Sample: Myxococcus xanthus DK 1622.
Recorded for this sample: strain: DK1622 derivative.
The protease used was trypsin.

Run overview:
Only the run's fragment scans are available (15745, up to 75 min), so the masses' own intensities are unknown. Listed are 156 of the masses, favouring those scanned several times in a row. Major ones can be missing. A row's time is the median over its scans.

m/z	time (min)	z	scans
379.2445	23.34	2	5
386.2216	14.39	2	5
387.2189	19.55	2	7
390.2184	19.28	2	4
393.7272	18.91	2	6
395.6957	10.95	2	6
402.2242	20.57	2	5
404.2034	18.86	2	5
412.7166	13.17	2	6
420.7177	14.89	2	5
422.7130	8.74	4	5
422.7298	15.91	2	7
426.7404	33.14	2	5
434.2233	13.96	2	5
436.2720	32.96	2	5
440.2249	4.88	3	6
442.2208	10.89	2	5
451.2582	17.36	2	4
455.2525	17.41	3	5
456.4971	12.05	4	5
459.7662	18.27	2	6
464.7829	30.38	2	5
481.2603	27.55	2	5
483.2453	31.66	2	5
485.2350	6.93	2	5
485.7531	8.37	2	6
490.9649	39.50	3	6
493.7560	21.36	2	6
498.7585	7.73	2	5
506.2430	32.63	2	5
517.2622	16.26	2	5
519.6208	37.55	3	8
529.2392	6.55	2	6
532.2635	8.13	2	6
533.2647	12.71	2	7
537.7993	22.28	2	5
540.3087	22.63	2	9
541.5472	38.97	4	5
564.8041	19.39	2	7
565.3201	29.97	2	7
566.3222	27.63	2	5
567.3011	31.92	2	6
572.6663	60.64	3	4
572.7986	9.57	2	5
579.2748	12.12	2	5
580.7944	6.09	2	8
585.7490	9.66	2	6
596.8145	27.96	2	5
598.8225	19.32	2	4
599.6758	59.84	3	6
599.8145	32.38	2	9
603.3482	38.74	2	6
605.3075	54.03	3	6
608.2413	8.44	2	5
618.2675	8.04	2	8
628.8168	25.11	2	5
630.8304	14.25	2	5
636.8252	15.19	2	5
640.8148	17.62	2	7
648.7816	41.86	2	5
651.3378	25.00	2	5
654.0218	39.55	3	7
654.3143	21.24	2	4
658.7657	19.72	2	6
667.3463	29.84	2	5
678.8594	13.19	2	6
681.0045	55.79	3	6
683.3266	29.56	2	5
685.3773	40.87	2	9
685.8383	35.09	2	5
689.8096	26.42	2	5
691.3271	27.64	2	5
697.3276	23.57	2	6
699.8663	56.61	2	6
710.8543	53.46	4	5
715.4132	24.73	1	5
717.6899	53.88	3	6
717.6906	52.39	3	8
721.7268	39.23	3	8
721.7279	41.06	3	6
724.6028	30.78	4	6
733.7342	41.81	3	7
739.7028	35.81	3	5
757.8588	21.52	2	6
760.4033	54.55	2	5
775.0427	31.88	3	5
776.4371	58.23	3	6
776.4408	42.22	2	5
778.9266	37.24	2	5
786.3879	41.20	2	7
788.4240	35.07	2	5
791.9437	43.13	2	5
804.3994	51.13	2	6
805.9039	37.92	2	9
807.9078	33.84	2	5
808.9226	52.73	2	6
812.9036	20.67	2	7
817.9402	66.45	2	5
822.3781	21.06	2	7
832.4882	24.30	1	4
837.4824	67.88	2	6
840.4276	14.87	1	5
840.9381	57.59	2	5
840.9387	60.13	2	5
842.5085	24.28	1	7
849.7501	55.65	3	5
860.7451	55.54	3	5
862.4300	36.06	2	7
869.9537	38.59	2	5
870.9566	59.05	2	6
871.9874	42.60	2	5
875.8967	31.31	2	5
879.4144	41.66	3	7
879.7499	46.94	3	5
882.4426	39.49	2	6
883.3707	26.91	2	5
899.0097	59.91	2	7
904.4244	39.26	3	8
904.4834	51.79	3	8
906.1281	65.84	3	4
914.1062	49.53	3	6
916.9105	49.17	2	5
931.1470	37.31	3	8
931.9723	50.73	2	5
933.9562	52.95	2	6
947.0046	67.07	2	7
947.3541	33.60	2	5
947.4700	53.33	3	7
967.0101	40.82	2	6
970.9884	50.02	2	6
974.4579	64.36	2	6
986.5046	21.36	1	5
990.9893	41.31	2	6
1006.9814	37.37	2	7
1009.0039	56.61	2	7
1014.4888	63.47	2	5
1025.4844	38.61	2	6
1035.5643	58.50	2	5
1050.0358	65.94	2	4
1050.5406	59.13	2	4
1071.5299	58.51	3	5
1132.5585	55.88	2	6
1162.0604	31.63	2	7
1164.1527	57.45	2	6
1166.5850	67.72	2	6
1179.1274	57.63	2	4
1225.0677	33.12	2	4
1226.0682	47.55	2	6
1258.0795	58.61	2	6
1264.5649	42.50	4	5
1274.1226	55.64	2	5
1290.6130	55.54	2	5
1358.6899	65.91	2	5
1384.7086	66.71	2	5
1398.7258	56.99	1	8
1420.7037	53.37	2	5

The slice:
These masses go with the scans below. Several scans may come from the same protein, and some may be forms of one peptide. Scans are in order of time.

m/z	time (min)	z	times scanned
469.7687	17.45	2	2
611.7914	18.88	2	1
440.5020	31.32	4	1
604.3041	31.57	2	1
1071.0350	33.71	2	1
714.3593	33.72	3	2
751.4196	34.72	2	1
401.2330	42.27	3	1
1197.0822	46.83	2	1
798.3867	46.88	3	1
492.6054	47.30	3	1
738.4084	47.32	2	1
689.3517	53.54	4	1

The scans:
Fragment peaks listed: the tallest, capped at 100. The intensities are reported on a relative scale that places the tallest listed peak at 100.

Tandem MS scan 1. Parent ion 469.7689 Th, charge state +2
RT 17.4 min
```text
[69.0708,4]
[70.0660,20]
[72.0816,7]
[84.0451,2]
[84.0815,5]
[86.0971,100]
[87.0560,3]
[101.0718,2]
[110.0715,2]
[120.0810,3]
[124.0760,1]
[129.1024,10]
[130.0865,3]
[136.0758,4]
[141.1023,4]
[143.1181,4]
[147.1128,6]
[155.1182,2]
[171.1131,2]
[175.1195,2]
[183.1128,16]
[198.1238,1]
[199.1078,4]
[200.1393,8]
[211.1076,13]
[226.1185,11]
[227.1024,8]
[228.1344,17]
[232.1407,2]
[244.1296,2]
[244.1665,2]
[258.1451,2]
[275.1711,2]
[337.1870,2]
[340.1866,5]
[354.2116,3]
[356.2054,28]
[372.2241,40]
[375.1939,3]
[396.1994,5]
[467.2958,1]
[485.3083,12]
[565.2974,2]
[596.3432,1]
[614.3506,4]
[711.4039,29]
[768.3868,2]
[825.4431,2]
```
Explained peaks: 147.11 y1 | 275.17 y2 | 372.22 y3 | 485.31 y4 | 614.35 y5 | 711.40 y6 | 356.21 y6^2+ | 825.44 y7 | 228.13 b2 | 129.10 y1-18 | 130.09 y1-17 | 258.15 y2-17 | 354.21 y3-18 | 467.30 y4-18 | 596.34 y5-18 | 211.11 b2-17 | 200.14 a2 | 198.12 PQ-28 internal | 199.11 PE-28 internal | 226.12 PQ internal | 227.10 PE internal | 340.19 PEL internal | 565.30 PELPQ internal | 70.07 immonium P | 84.05 immonium E-18 | 84.08 immonium K-17 | 86.10 immonium L/I | 87.06 immonium N | 101.07 immonium Q
Proposed peptide: INPELPQK (0.99)

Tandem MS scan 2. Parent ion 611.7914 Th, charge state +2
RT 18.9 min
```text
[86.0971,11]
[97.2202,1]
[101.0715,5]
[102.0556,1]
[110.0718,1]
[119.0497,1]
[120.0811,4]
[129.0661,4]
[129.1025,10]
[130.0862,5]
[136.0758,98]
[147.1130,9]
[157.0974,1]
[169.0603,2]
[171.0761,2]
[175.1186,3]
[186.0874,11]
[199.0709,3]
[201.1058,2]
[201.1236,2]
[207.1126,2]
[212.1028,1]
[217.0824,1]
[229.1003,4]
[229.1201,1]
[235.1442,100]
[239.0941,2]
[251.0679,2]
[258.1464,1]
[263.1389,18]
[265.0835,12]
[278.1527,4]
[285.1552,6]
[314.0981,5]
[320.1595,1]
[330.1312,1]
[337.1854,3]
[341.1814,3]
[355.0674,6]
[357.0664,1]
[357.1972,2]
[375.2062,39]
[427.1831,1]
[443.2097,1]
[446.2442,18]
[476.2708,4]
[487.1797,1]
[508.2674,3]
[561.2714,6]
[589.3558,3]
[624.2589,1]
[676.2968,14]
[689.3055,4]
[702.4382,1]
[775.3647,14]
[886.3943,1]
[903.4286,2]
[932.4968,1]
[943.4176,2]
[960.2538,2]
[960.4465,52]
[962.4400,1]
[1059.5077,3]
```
Explained peaks: 147.11 y1 | 278.15 y2 | 375.21 y3 | 446.24 y4 | 561.27 y5 | 676.30 y6 | 775.36 y7 | 903.43 y8 | 960.45 y9 | 1059.51 y10 | 263.14 b2 | 320.16 b3 | 129.10 y1-18 | 130.09 y1-17 | 357.20 y3-18 | 886.39 y8-17 | 443.21 y8-18^2+ | 943.42 y9-17 | 235.14 a2 | 157.10 VG internal | 186.09 GQ internal | 201.11 PM-28 internal | 229.10 PM internal | 285.16 VGQ internal | 330.13 VDD internal | 101.07 immonium Q | 136.08 immonium Y
Proposed peptide: YVGQVDDAPMK (0.99)

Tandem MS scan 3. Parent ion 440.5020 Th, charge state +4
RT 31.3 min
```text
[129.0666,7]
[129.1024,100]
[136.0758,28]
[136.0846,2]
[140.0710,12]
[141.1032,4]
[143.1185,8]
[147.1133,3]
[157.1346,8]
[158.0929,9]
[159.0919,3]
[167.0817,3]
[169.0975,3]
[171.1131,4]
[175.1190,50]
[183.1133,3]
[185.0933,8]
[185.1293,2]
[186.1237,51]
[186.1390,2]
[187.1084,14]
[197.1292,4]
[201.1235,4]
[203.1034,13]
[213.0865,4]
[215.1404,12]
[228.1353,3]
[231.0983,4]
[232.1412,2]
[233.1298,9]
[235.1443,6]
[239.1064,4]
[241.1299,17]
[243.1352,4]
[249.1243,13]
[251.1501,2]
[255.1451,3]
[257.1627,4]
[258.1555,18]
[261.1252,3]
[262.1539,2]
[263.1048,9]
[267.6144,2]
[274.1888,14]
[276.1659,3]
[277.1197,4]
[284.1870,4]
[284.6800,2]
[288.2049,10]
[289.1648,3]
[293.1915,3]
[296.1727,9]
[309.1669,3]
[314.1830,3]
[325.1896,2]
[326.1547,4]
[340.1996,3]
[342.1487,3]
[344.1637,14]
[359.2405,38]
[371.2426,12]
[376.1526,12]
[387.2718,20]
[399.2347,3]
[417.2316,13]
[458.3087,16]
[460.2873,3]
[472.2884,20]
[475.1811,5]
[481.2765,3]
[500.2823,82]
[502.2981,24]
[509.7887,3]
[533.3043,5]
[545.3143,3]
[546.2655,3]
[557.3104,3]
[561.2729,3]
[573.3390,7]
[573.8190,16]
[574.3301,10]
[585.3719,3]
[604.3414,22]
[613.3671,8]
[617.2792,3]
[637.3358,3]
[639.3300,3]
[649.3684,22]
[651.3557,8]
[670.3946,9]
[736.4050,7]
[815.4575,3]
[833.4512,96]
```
Explained peaks: 175.12 y1 | 288.20 y2 | 359.24 y3 | 458.31 y4 | 573.34 y5 | 736.41 y6 | 833.45 y7 | 417.23 y7^2+ | 481.28 y8^2+ | 509.79 y9^2+ | 340.20 y9^3+ | 545.31 y10^2+ | 573.82 y11^2+ | 258.16 b2 | 371.24 b3 | 186.12 b3^2+ | 500.28 b4 | 613.37 b5 | 670.39 b6 | 651.36 b12^2+ | 158.09 y1-17 | 241.13 b2-17 | 472.29 a4 | 585.37 a5 | 129.07 GA internal | 143.12 LG-28 internal | 157.13 AI-28 internal | 171.11 LG internal | 185.13 AI internal | 215.14 LE-28 internal | 233.13 PY-28 internal | 243.14 LE internal | 257.16 AGK internal | 261.13 PY internal | 314.18 GAGK internal | 376.15 PYD internal | 399.23 RLE internal | 136.08 immonium Y
Proposed peptide: TRLELGAGKPYDVAIR (0.99)

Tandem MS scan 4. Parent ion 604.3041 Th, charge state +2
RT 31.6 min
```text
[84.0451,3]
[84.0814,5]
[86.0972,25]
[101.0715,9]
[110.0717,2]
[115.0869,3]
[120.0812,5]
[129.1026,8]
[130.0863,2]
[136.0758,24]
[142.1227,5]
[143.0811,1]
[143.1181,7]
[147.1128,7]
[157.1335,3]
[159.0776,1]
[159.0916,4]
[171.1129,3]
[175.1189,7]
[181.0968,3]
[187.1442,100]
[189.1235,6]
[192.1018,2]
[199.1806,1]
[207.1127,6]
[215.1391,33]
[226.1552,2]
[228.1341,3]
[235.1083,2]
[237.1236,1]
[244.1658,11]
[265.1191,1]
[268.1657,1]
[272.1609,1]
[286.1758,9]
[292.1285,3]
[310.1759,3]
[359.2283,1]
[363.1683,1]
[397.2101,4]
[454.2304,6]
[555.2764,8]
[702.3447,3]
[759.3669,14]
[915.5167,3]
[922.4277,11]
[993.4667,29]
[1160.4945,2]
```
Explained peaks: 147.11 y1 | 310.18 y2 | 397.21 y3 | 454.23 y4 | 555.28 y5 | 702.34 y6 | 759.37 y7 | 922.43 y8 | 993.47 y9 | 215.14 b2 | 286.18 b3 | 129.10 y1-18 | 130.09 y1-17 | 268.17 b3-18 | 187.14 a2 | 159.08 TG internal | 207.11 AY-28 internal | 235.11 AY internal | 292.13 AYG internal | 363.17 GFTG internal | 84.08 immonium K-17 | 86.10 immonium L/I | 120.08 immonium F | 136.08 immonium Y
Proposed peptide: TIAYGFTGSYK (0.99)

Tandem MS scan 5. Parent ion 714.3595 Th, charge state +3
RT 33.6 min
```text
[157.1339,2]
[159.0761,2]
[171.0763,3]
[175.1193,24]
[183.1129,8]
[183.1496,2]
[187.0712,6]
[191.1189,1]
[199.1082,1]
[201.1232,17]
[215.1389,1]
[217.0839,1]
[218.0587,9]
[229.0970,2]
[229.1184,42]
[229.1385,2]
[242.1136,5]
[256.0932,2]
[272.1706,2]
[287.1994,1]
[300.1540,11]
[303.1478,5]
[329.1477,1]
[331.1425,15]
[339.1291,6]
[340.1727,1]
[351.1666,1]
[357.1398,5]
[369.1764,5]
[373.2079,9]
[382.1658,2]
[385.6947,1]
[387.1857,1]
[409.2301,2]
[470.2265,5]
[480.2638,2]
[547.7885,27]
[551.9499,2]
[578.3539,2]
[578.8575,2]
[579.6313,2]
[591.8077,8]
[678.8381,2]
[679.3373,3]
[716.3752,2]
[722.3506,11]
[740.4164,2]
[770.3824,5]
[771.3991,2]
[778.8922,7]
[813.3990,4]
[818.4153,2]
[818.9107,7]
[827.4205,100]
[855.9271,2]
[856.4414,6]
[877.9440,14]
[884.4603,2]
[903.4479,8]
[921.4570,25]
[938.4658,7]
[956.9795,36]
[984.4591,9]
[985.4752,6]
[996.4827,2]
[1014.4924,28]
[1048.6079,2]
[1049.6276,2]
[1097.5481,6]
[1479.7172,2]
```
Explained peaks: 175.12 y1 | 770.38 y7 | 385.69 y7^2+ | 938.47 y9 | 547.79 y10^2+ | 678.84 y12^2+ | 722.35 y13^2+ | 778.89 y14^2+ | 827.42 y15^2+ | 877.94 y16^2+ | 921.46 y17^2+ | 956.98 y18^2+ | 1014.49 y19^2+ | 229.12 b2 | 300.15 b3 | 387.19 b4 | 818.91 b16^2+ | 818.42 y15-18^2+ | 369.18 b4-18 | 470.23 b5-18 | 201.12 a2 | 159.08 AS internal | 187.07 DA internal | 199.11 TP internal | 217.08 TD internal | 716.38 PLSFDR internal | 679.34 y12^2+ iso1
Proposed peptide: IDASTPLSFDRPAPPANTDR (0.99)

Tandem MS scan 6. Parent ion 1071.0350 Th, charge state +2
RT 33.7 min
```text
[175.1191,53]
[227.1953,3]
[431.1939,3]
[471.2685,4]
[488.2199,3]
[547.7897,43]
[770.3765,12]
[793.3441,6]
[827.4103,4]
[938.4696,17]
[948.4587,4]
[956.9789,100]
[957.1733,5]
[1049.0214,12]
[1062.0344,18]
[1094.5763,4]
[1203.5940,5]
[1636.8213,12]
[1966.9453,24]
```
The same neutral mass as scan 5, at another charge and at about the same time. Recurring here: that scan's y1, y7, y9, y10^2+, y15^2+ and y18^2+.
Explained peaks: 175.12 y1 | 770.38 y7 | 938.47 y9 | 1094.58 y10 | 547.79 y10^2+ | 827.41 y15^2+ | 956.98 y18^2+ | 1203.59 b11 | 1636.82 b16 | 1966.95 b19 | 948.46 y18-17^2+ | 1062.03 parent-18^2+
Proposed peptide: IDASTPLSFDRPAPPANTDR (0.90)

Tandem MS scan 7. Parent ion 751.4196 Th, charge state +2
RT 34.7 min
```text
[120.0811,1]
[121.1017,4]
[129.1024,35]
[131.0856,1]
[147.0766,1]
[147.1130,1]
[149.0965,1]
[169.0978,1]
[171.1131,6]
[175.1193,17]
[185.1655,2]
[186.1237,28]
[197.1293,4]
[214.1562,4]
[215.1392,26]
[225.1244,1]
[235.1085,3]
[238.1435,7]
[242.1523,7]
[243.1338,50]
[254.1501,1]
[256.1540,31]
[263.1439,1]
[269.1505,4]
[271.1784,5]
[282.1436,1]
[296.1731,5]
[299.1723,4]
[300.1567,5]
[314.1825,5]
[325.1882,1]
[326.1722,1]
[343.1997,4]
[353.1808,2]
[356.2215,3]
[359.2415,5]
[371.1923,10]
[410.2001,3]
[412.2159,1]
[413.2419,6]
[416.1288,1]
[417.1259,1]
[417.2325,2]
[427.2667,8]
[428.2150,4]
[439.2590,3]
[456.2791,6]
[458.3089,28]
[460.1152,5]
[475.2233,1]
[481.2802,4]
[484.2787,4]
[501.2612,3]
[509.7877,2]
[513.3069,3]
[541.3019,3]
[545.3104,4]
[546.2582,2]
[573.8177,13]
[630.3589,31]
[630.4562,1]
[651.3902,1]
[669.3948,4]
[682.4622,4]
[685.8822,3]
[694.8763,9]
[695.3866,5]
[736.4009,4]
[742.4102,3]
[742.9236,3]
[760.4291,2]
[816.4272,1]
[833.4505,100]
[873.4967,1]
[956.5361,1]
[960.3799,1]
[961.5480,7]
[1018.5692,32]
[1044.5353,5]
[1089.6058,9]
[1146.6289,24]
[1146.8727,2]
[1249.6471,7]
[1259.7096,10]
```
Compared with scan 3, this peptide measures about 257.15 Da lighter. Shared peaks include that scan's y4, y6, y7, y7^2+, y8^2+, y9^2+, y10^2+ and y11^2+. Shifted by that mass: scan 3's b4 to 243.13 (b2 here), b5 to 356.22 (b3 here), b6 to 413.24 (b4 here).
Explained peaks: 175.12 y1 | 359.24 y3 | 458.31 y4 | 736.40 y6 | 833.45 y7 | 417.23 y7^2+ | 961.55 y8 | 481.28 y8^2+ | 1018.57 y9 | 509.79 y9^2+ | 1089.61 y10 | 545.31 y10^2+ | 1146.63 y11 | 573.82 y11^2+ | 1259.71 y12 | 630.36 y12^2+ | 694.88 y13^2+ | 243.13 b2 | 356.22 b3 | 413.24 b4 | 484.28 b5 | 541.30 b6 | 669.39 b7 | 1044.54 b10 | 271.18 y2-17 | 816.43 y7-17 | 685.88 y13-18^2+ | 225.12 b2-18 | 651.39 b7-18 | 215.14 a2 | 456.28 a5 | 513.31 a6 | 742.41 parent-18^2+ | 171.11 LG internal | 186.12 GK internal | 242.15 LGA internal | 282.14 ELG-18 internal | 299.17 LGAG internal | 300.16 ELG internal | 314.18 GAGK internal | 371.19 ELGA internal | 475.22 PYDV internal | 546.26 PYDVA internal
Proposed peptide: LELGAGKPYDVAIR (0.99)

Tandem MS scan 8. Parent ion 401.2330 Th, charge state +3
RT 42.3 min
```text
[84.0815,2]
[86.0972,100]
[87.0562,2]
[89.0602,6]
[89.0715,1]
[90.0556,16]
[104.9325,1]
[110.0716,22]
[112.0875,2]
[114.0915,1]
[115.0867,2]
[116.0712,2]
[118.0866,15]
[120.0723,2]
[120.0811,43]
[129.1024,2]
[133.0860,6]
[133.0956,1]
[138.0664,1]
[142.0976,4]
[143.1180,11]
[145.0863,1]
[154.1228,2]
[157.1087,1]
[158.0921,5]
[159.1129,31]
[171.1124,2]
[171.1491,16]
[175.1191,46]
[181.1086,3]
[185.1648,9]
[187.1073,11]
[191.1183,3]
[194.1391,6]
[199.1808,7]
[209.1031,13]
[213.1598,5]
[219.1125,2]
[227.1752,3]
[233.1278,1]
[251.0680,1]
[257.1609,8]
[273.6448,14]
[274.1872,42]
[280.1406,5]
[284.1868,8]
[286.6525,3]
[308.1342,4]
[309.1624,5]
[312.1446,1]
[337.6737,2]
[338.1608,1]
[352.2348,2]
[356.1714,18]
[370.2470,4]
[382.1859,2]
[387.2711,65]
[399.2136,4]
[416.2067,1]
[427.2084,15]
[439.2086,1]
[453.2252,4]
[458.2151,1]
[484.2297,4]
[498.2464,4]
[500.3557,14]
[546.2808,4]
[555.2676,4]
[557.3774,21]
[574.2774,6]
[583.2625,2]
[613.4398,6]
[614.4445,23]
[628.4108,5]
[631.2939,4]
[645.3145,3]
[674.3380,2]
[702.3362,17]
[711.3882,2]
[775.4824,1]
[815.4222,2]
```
Explained peaks: 175.12 y1 | 274.19 y2 | 387.27 y3 | 194.14 y3^2+ | 500.36 y4 | 557.38 y5 | 628.41 y6 | 775.48 y7 | 219.11 b2 | 356.17 b3 | 427.21 b4 | 574.28 b5 | 645.31 b6 | 702.34 b7 | 815.42 b8 | 157.11 y1-18 | 158.09 y1-17 | 257.16 y2-17 | 370.25 y3-17 | 338.16 b3-18 | 191.12 a2 | 399.21 a4 | 546.28 a5 | 674.34 a7 | 143.12 GL-28 internal | 171.11 GL internal | 181.11 AH-28 internal | 185.16 LV-28 internal | 199.18 LL-28 internal | 209.10 AH internal | 213.16 LV internal | 227.18 LL internal | 280.14 AHA internal | 86.10 immonium L/I | 110.07 immonium H | 112.09 immonium R-17 | 120.08 immonium F
Proposed peptide: FAHAFAGLLVR (0.99)

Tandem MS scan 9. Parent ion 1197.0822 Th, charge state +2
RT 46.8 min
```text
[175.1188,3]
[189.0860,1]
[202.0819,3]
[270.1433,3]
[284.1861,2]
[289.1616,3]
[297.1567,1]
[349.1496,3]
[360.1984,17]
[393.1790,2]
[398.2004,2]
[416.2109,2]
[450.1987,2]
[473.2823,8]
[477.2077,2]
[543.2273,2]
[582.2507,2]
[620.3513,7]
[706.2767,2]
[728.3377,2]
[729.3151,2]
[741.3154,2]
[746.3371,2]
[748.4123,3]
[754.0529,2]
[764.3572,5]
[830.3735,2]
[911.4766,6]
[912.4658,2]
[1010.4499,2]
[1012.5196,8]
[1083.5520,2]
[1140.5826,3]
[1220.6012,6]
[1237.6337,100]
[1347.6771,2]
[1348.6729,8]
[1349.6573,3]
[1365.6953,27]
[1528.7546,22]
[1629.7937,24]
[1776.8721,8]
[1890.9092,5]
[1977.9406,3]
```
Explained peaks: 175.12 y1 | 289.16 y2 | 360.20 y3 | 473.28 y4 | 620.35 y5 | 748.41 y6 | 911.48 y7 | 1012.52 y8 | 1083.55 y9 | 1140.58 y10 | 1237.63 y11 | 1365.70 y12 | 1528.75 y13 | 1629.79 y14 | 1776.87 y15 | 1890.91 y16 | 1977.94 y17 | 189.09 b2 | 416.21 b5 | 764.36 b8 | 1220.60 y11-17 | 1347.68 y12-18 | 1348.67 y12-17 | 270.14 b3-18 | 398.20 b5-18 | 746.34 b8-18 | 1010.45 b10-18 | 202.08 SN internal | 349.15 SNF internal | 393.18 TYQ internal | 450.20 SNFT internal
Proposed peptide: TSVGASNFTYQPGATYQFIANR (0.99)

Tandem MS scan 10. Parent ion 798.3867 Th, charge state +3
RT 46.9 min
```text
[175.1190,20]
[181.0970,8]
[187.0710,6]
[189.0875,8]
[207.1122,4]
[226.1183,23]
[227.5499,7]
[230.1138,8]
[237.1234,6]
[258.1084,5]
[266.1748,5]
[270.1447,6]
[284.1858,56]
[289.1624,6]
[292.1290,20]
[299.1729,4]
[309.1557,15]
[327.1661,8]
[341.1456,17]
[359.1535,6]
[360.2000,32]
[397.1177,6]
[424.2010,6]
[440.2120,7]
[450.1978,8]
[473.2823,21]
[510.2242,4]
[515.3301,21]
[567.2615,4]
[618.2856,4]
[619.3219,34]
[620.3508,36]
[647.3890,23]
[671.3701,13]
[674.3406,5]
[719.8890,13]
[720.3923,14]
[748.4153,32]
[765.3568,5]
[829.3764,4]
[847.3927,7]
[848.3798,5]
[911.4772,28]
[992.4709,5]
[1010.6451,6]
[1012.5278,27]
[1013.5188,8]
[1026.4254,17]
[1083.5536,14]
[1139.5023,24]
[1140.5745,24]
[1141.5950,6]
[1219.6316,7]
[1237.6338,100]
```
Same neutral mass as scan 9, at another charge and at about the same time. Recurring here: that scan's y4, y5, y6, y7, y8, y9, y10 and y11.
Explained peaks: 175.12 y1 | 289.16 y2 | 360.20 y3 | 473.28 y4 | 620.35 y5 | 748.42 y6 | 911.48 y7 | 1012.53 y8 | 1083.55 y9 | 1140.57 y10 | 1237.63 y11 | 619.32 y11^2+ | 189.09 b2 | 1219.63 y11-18 | 674.34 y12-18^2+ | 270.14 b3-18 | 327.17 b4-18 | 847.39 b9-18 | 848.38 b9-17 | 1139.50 b11-17 | 226.12 QP internal | 230.11 GAT internal | 292.13 YQ internal | 299.17 IAN internal | 450.20 SNFT internal | 618.29 PGATYQ internal
Proposed peptide: TSVGASNFTYQPGATYQFIANR (0.99)

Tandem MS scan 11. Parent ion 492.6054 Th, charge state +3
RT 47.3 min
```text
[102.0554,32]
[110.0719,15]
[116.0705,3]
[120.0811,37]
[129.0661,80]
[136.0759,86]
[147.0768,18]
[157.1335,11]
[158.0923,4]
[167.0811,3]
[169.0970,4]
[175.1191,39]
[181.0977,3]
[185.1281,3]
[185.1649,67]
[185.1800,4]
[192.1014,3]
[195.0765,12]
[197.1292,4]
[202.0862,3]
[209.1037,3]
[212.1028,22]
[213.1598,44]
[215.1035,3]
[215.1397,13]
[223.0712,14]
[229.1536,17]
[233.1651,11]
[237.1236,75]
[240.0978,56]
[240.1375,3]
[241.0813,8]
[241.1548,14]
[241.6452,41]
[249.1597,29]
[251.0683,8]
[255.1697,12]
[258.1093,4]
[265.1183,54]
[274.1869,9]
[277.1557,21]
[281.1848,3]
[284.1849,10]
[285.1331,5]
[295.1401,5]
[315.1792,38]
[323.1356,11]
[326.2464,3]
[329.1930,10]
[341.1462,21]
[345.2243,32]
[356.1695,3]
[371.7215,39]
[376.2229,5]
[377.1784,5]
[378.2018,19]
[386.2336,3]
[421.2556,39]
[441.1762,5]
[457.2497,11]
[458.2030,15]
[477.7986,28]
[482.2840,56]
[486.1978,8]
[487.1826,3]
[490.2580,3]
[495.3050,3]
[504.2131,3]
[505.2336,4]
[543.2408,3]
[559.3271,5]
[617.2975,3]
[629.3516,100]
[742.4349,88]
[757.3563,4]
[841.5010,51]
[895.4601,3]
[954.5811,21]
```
Explained peaks: 175.12 y1 | 274.19 y2 | 345.22 y3 | 482.28 y4 | 241.65 y4^2+ | 629.35 y5 | 315.18 y5^2+ | 742.43 y6 | 371.72 y6^2+ | 841.50 y7 | 421.26 y7^2+ | 954.58 y8 | 477.80 y8^2+ | 559.33 y9^2+ | 258.11 b2 | 158.09 y1-17 | 240.10 b2-18 | 241.08 b2-17 | 341.15 b3-18 | 504.21 b4-18 | 617.30 b5-18 | 102.06 a1 | 185.16 LV-28 internal | 209.10 HA internal | 213.16 LV internal | 237.12 TY-28 internal | 249.16 YL-28 internal | 265.12 TY internal | 277.16 YL internal | 285.13 FH internal | 326.25 LVI internal | 356.17 FHA internal | 376.22 YLV internal | 378.20 TYL internal | 110.07 immonium H | 120.08 immonium F | 136.08 immonium Y
Proposed peptide: EQTYLVIFHAVR (0.99)

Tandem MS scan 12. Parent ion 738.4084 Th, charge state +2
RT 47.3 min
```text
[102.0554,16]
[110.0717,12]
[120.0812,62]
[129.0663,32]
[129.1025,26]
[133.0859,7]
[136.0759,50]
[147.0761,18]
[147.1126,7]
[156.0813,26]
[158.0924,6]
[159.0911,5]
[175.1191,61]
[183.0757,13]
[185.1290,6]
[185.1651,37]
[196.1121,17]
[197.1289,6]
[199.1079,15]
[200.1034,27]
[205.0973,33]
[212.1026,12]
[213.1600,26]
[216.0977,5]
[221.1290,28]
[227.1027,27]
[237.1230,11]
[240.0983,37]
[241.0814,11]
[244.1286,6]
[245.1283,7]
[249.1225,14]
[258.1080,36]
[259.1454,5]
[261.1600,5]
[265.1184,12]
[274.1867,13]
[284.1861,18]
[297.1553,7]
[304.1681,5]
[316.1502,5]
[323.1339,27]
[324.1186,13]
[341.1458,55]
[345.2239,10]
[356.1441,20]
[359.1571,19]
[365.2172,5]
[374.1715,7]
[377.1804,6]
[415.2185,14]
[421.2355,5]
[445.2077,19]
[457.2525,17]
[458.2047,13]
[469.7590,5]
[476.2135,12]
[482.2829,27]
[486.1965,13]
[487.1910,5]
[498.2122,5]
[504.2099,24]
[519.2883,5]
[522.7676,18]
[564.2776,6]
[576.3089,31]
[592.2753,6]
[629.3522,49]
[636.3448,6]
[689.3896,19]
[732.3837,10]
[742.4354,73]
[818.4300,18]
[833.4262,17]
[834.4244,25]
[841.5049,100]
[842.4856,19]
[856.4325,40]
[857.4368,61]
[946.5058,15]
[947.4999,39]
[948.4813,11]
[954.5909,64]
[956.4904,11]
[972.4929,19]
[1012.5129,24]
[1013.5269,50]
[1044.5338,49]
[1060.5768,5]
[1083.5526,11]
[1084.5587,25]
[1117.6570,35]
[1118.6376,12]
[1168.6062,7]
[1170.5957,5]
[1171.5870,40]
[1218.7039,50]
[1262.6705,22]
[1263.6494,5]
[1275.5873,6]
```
The same neutral mass as scan 11, at another charge and at about the same time. Recurring here: scan 11's y1, y2, y3, y4, y5, y6, y7 and y8.
Explained peaks: 175.12 y1 | 274.19 y2 | 345.22 y3 | 482.28 y4 | 629.35 y5 | 742.44 y6 | 841.50 y7 | 954.59 y8 | 1117.66 y9 | 1218.70 y10 | 258.11 b2 | 359.16 b3 | 158.09 y1-17 | 240.10 b2-18 | 241.08 b2-17 | 341.15 b3-18 | 504.21 b4-18 | 102.06 a1 | 110.07 immonium H | 120.08 immonium F | 136.08 immonium Y
Proposed peptide: EQTYLVIFHAVR (0.90)
Likely co-fragmented peptide: FGVSAGVGYSFGAVR [z=2] - 205.10 b2 | 304.17 b3 | 636.34 y6 | 856.43 y8 | 1083.55 y11 | 1170.60 y12

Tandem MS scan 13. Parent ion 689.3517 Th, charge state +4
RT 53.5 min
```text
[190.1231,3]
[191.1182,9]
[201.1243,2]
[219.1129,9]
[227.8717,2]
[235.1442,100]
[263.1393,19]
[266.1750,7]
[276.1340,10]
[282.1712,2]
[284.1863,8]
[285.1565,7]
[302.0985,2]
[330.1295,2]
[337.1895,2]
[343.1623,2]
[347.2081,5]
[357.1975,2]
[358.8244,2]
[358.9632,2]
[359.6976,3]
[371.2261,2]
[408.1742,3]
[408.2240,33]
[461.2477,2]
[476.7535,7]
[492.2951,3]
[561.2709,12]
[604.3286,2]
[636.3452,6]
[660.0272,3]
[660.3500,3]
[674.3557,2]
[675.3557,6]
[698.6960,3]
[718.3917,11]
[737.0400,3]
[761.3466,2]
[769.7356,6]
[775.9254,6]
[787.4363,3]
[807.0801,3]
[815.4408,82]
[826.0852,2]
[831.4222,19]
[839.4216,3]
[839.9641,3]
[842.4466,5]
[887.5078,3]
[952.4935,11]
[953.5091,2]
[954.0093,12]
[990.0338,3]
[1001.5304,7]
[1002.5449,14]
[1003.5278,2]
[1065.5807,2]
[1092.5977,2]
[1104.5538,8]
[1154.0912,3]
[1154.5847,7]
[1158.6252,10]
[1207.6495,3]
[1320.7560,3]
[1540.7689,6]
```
Explained peaks: 492.30 y4 | 718.39 y6 | 359.70 y6^2+ | 815.44 y7 | 408.22 y7^2+ | 952.49 y8 | 476.75 y8^2+ | 1065.58 y9 | 1207.65 y11 | 604.33 y11^2+ | 1320.76 y12 | 775.93 y14^2+ | 839.96 y15^2+ | 954.01 y17^2+ | 636.35 y17^3+ | 660.03 y18^3+ | 1104.55 y20^2+ | 1154.09 y21^2+ | 769.74 y21^3+ | 831.42 y23^3+ | 263.14 b2 | 235.14 a2 | 285.16 VGQ internal | 302.10 DDA internal | 330.13 VDD internal | 343.16 QVD internal | 357.20 PMK internal | 1154.58 y21^2+ iso1
Proposed peptide: YVGQVDDAPMKETIAALHPPEGFLR (0.99)

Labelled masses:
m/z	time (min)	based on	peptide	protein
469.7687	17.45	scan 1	INPELPQK	Membrane protein (Q1CY80)
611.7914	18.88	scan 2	YVGQVDDAPMK	Lipoprotein (Q1D8T4)
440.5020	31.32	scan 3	TRLELGAGKPYDVAIR	Membrane protein (Q1CY80)
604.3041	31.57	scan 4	TIAYGFTGSYK	Membrane protein (Q1CY80)
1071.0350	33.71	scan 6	IDASTPLSFDRPAPPANTDR	Lipoprotein (Q1D8T4)
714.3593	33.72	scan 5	IDASTPLSFDRPAPPANTDR	Lipoprotein (Q1D8T4)
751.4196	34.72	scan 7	LELGAGKPYDVAIR	Membrane protein (Q1CY80)
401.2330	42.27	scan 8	FAHAFAGLLVR	Membrane protein (Q1CY80)
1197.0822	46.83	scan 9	TSVGASNFTYQPGATYQFIANR	Lipoprotein (Q1D8T4)
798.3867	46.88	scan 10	TSVGASNFTYQPGATYQFIANR	Lipoprotein (Q1D8T4)
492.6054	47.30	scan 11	EQTYLVIFHAVR	Lipoprotein (Q1D8T4)
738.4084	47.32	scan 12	EQTYLVIFHAVR	Lipoprotein (Q1D8T4)
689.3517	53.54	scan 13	YVGQVDDAPMKETIAALHPPEGFLR	Lipoprotein (Q1D8T4)

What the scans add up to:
- Scans 1, 3, 4, 7 and 8: 5 peptides of Membrane protein (MXAN_6520, Q1CY80). These scans cover residues 13-23, 248-258, 347-362 and 426-433 of its 894 residues.
- Scans 2, 5, 6, 9, 10, 11, 12 and 13: 5 peptides of Lipoprotein (MXAN_2722, Q1D8T4). These scans cover residues 142-163, 168-212 and 269-280 of its 308 residues.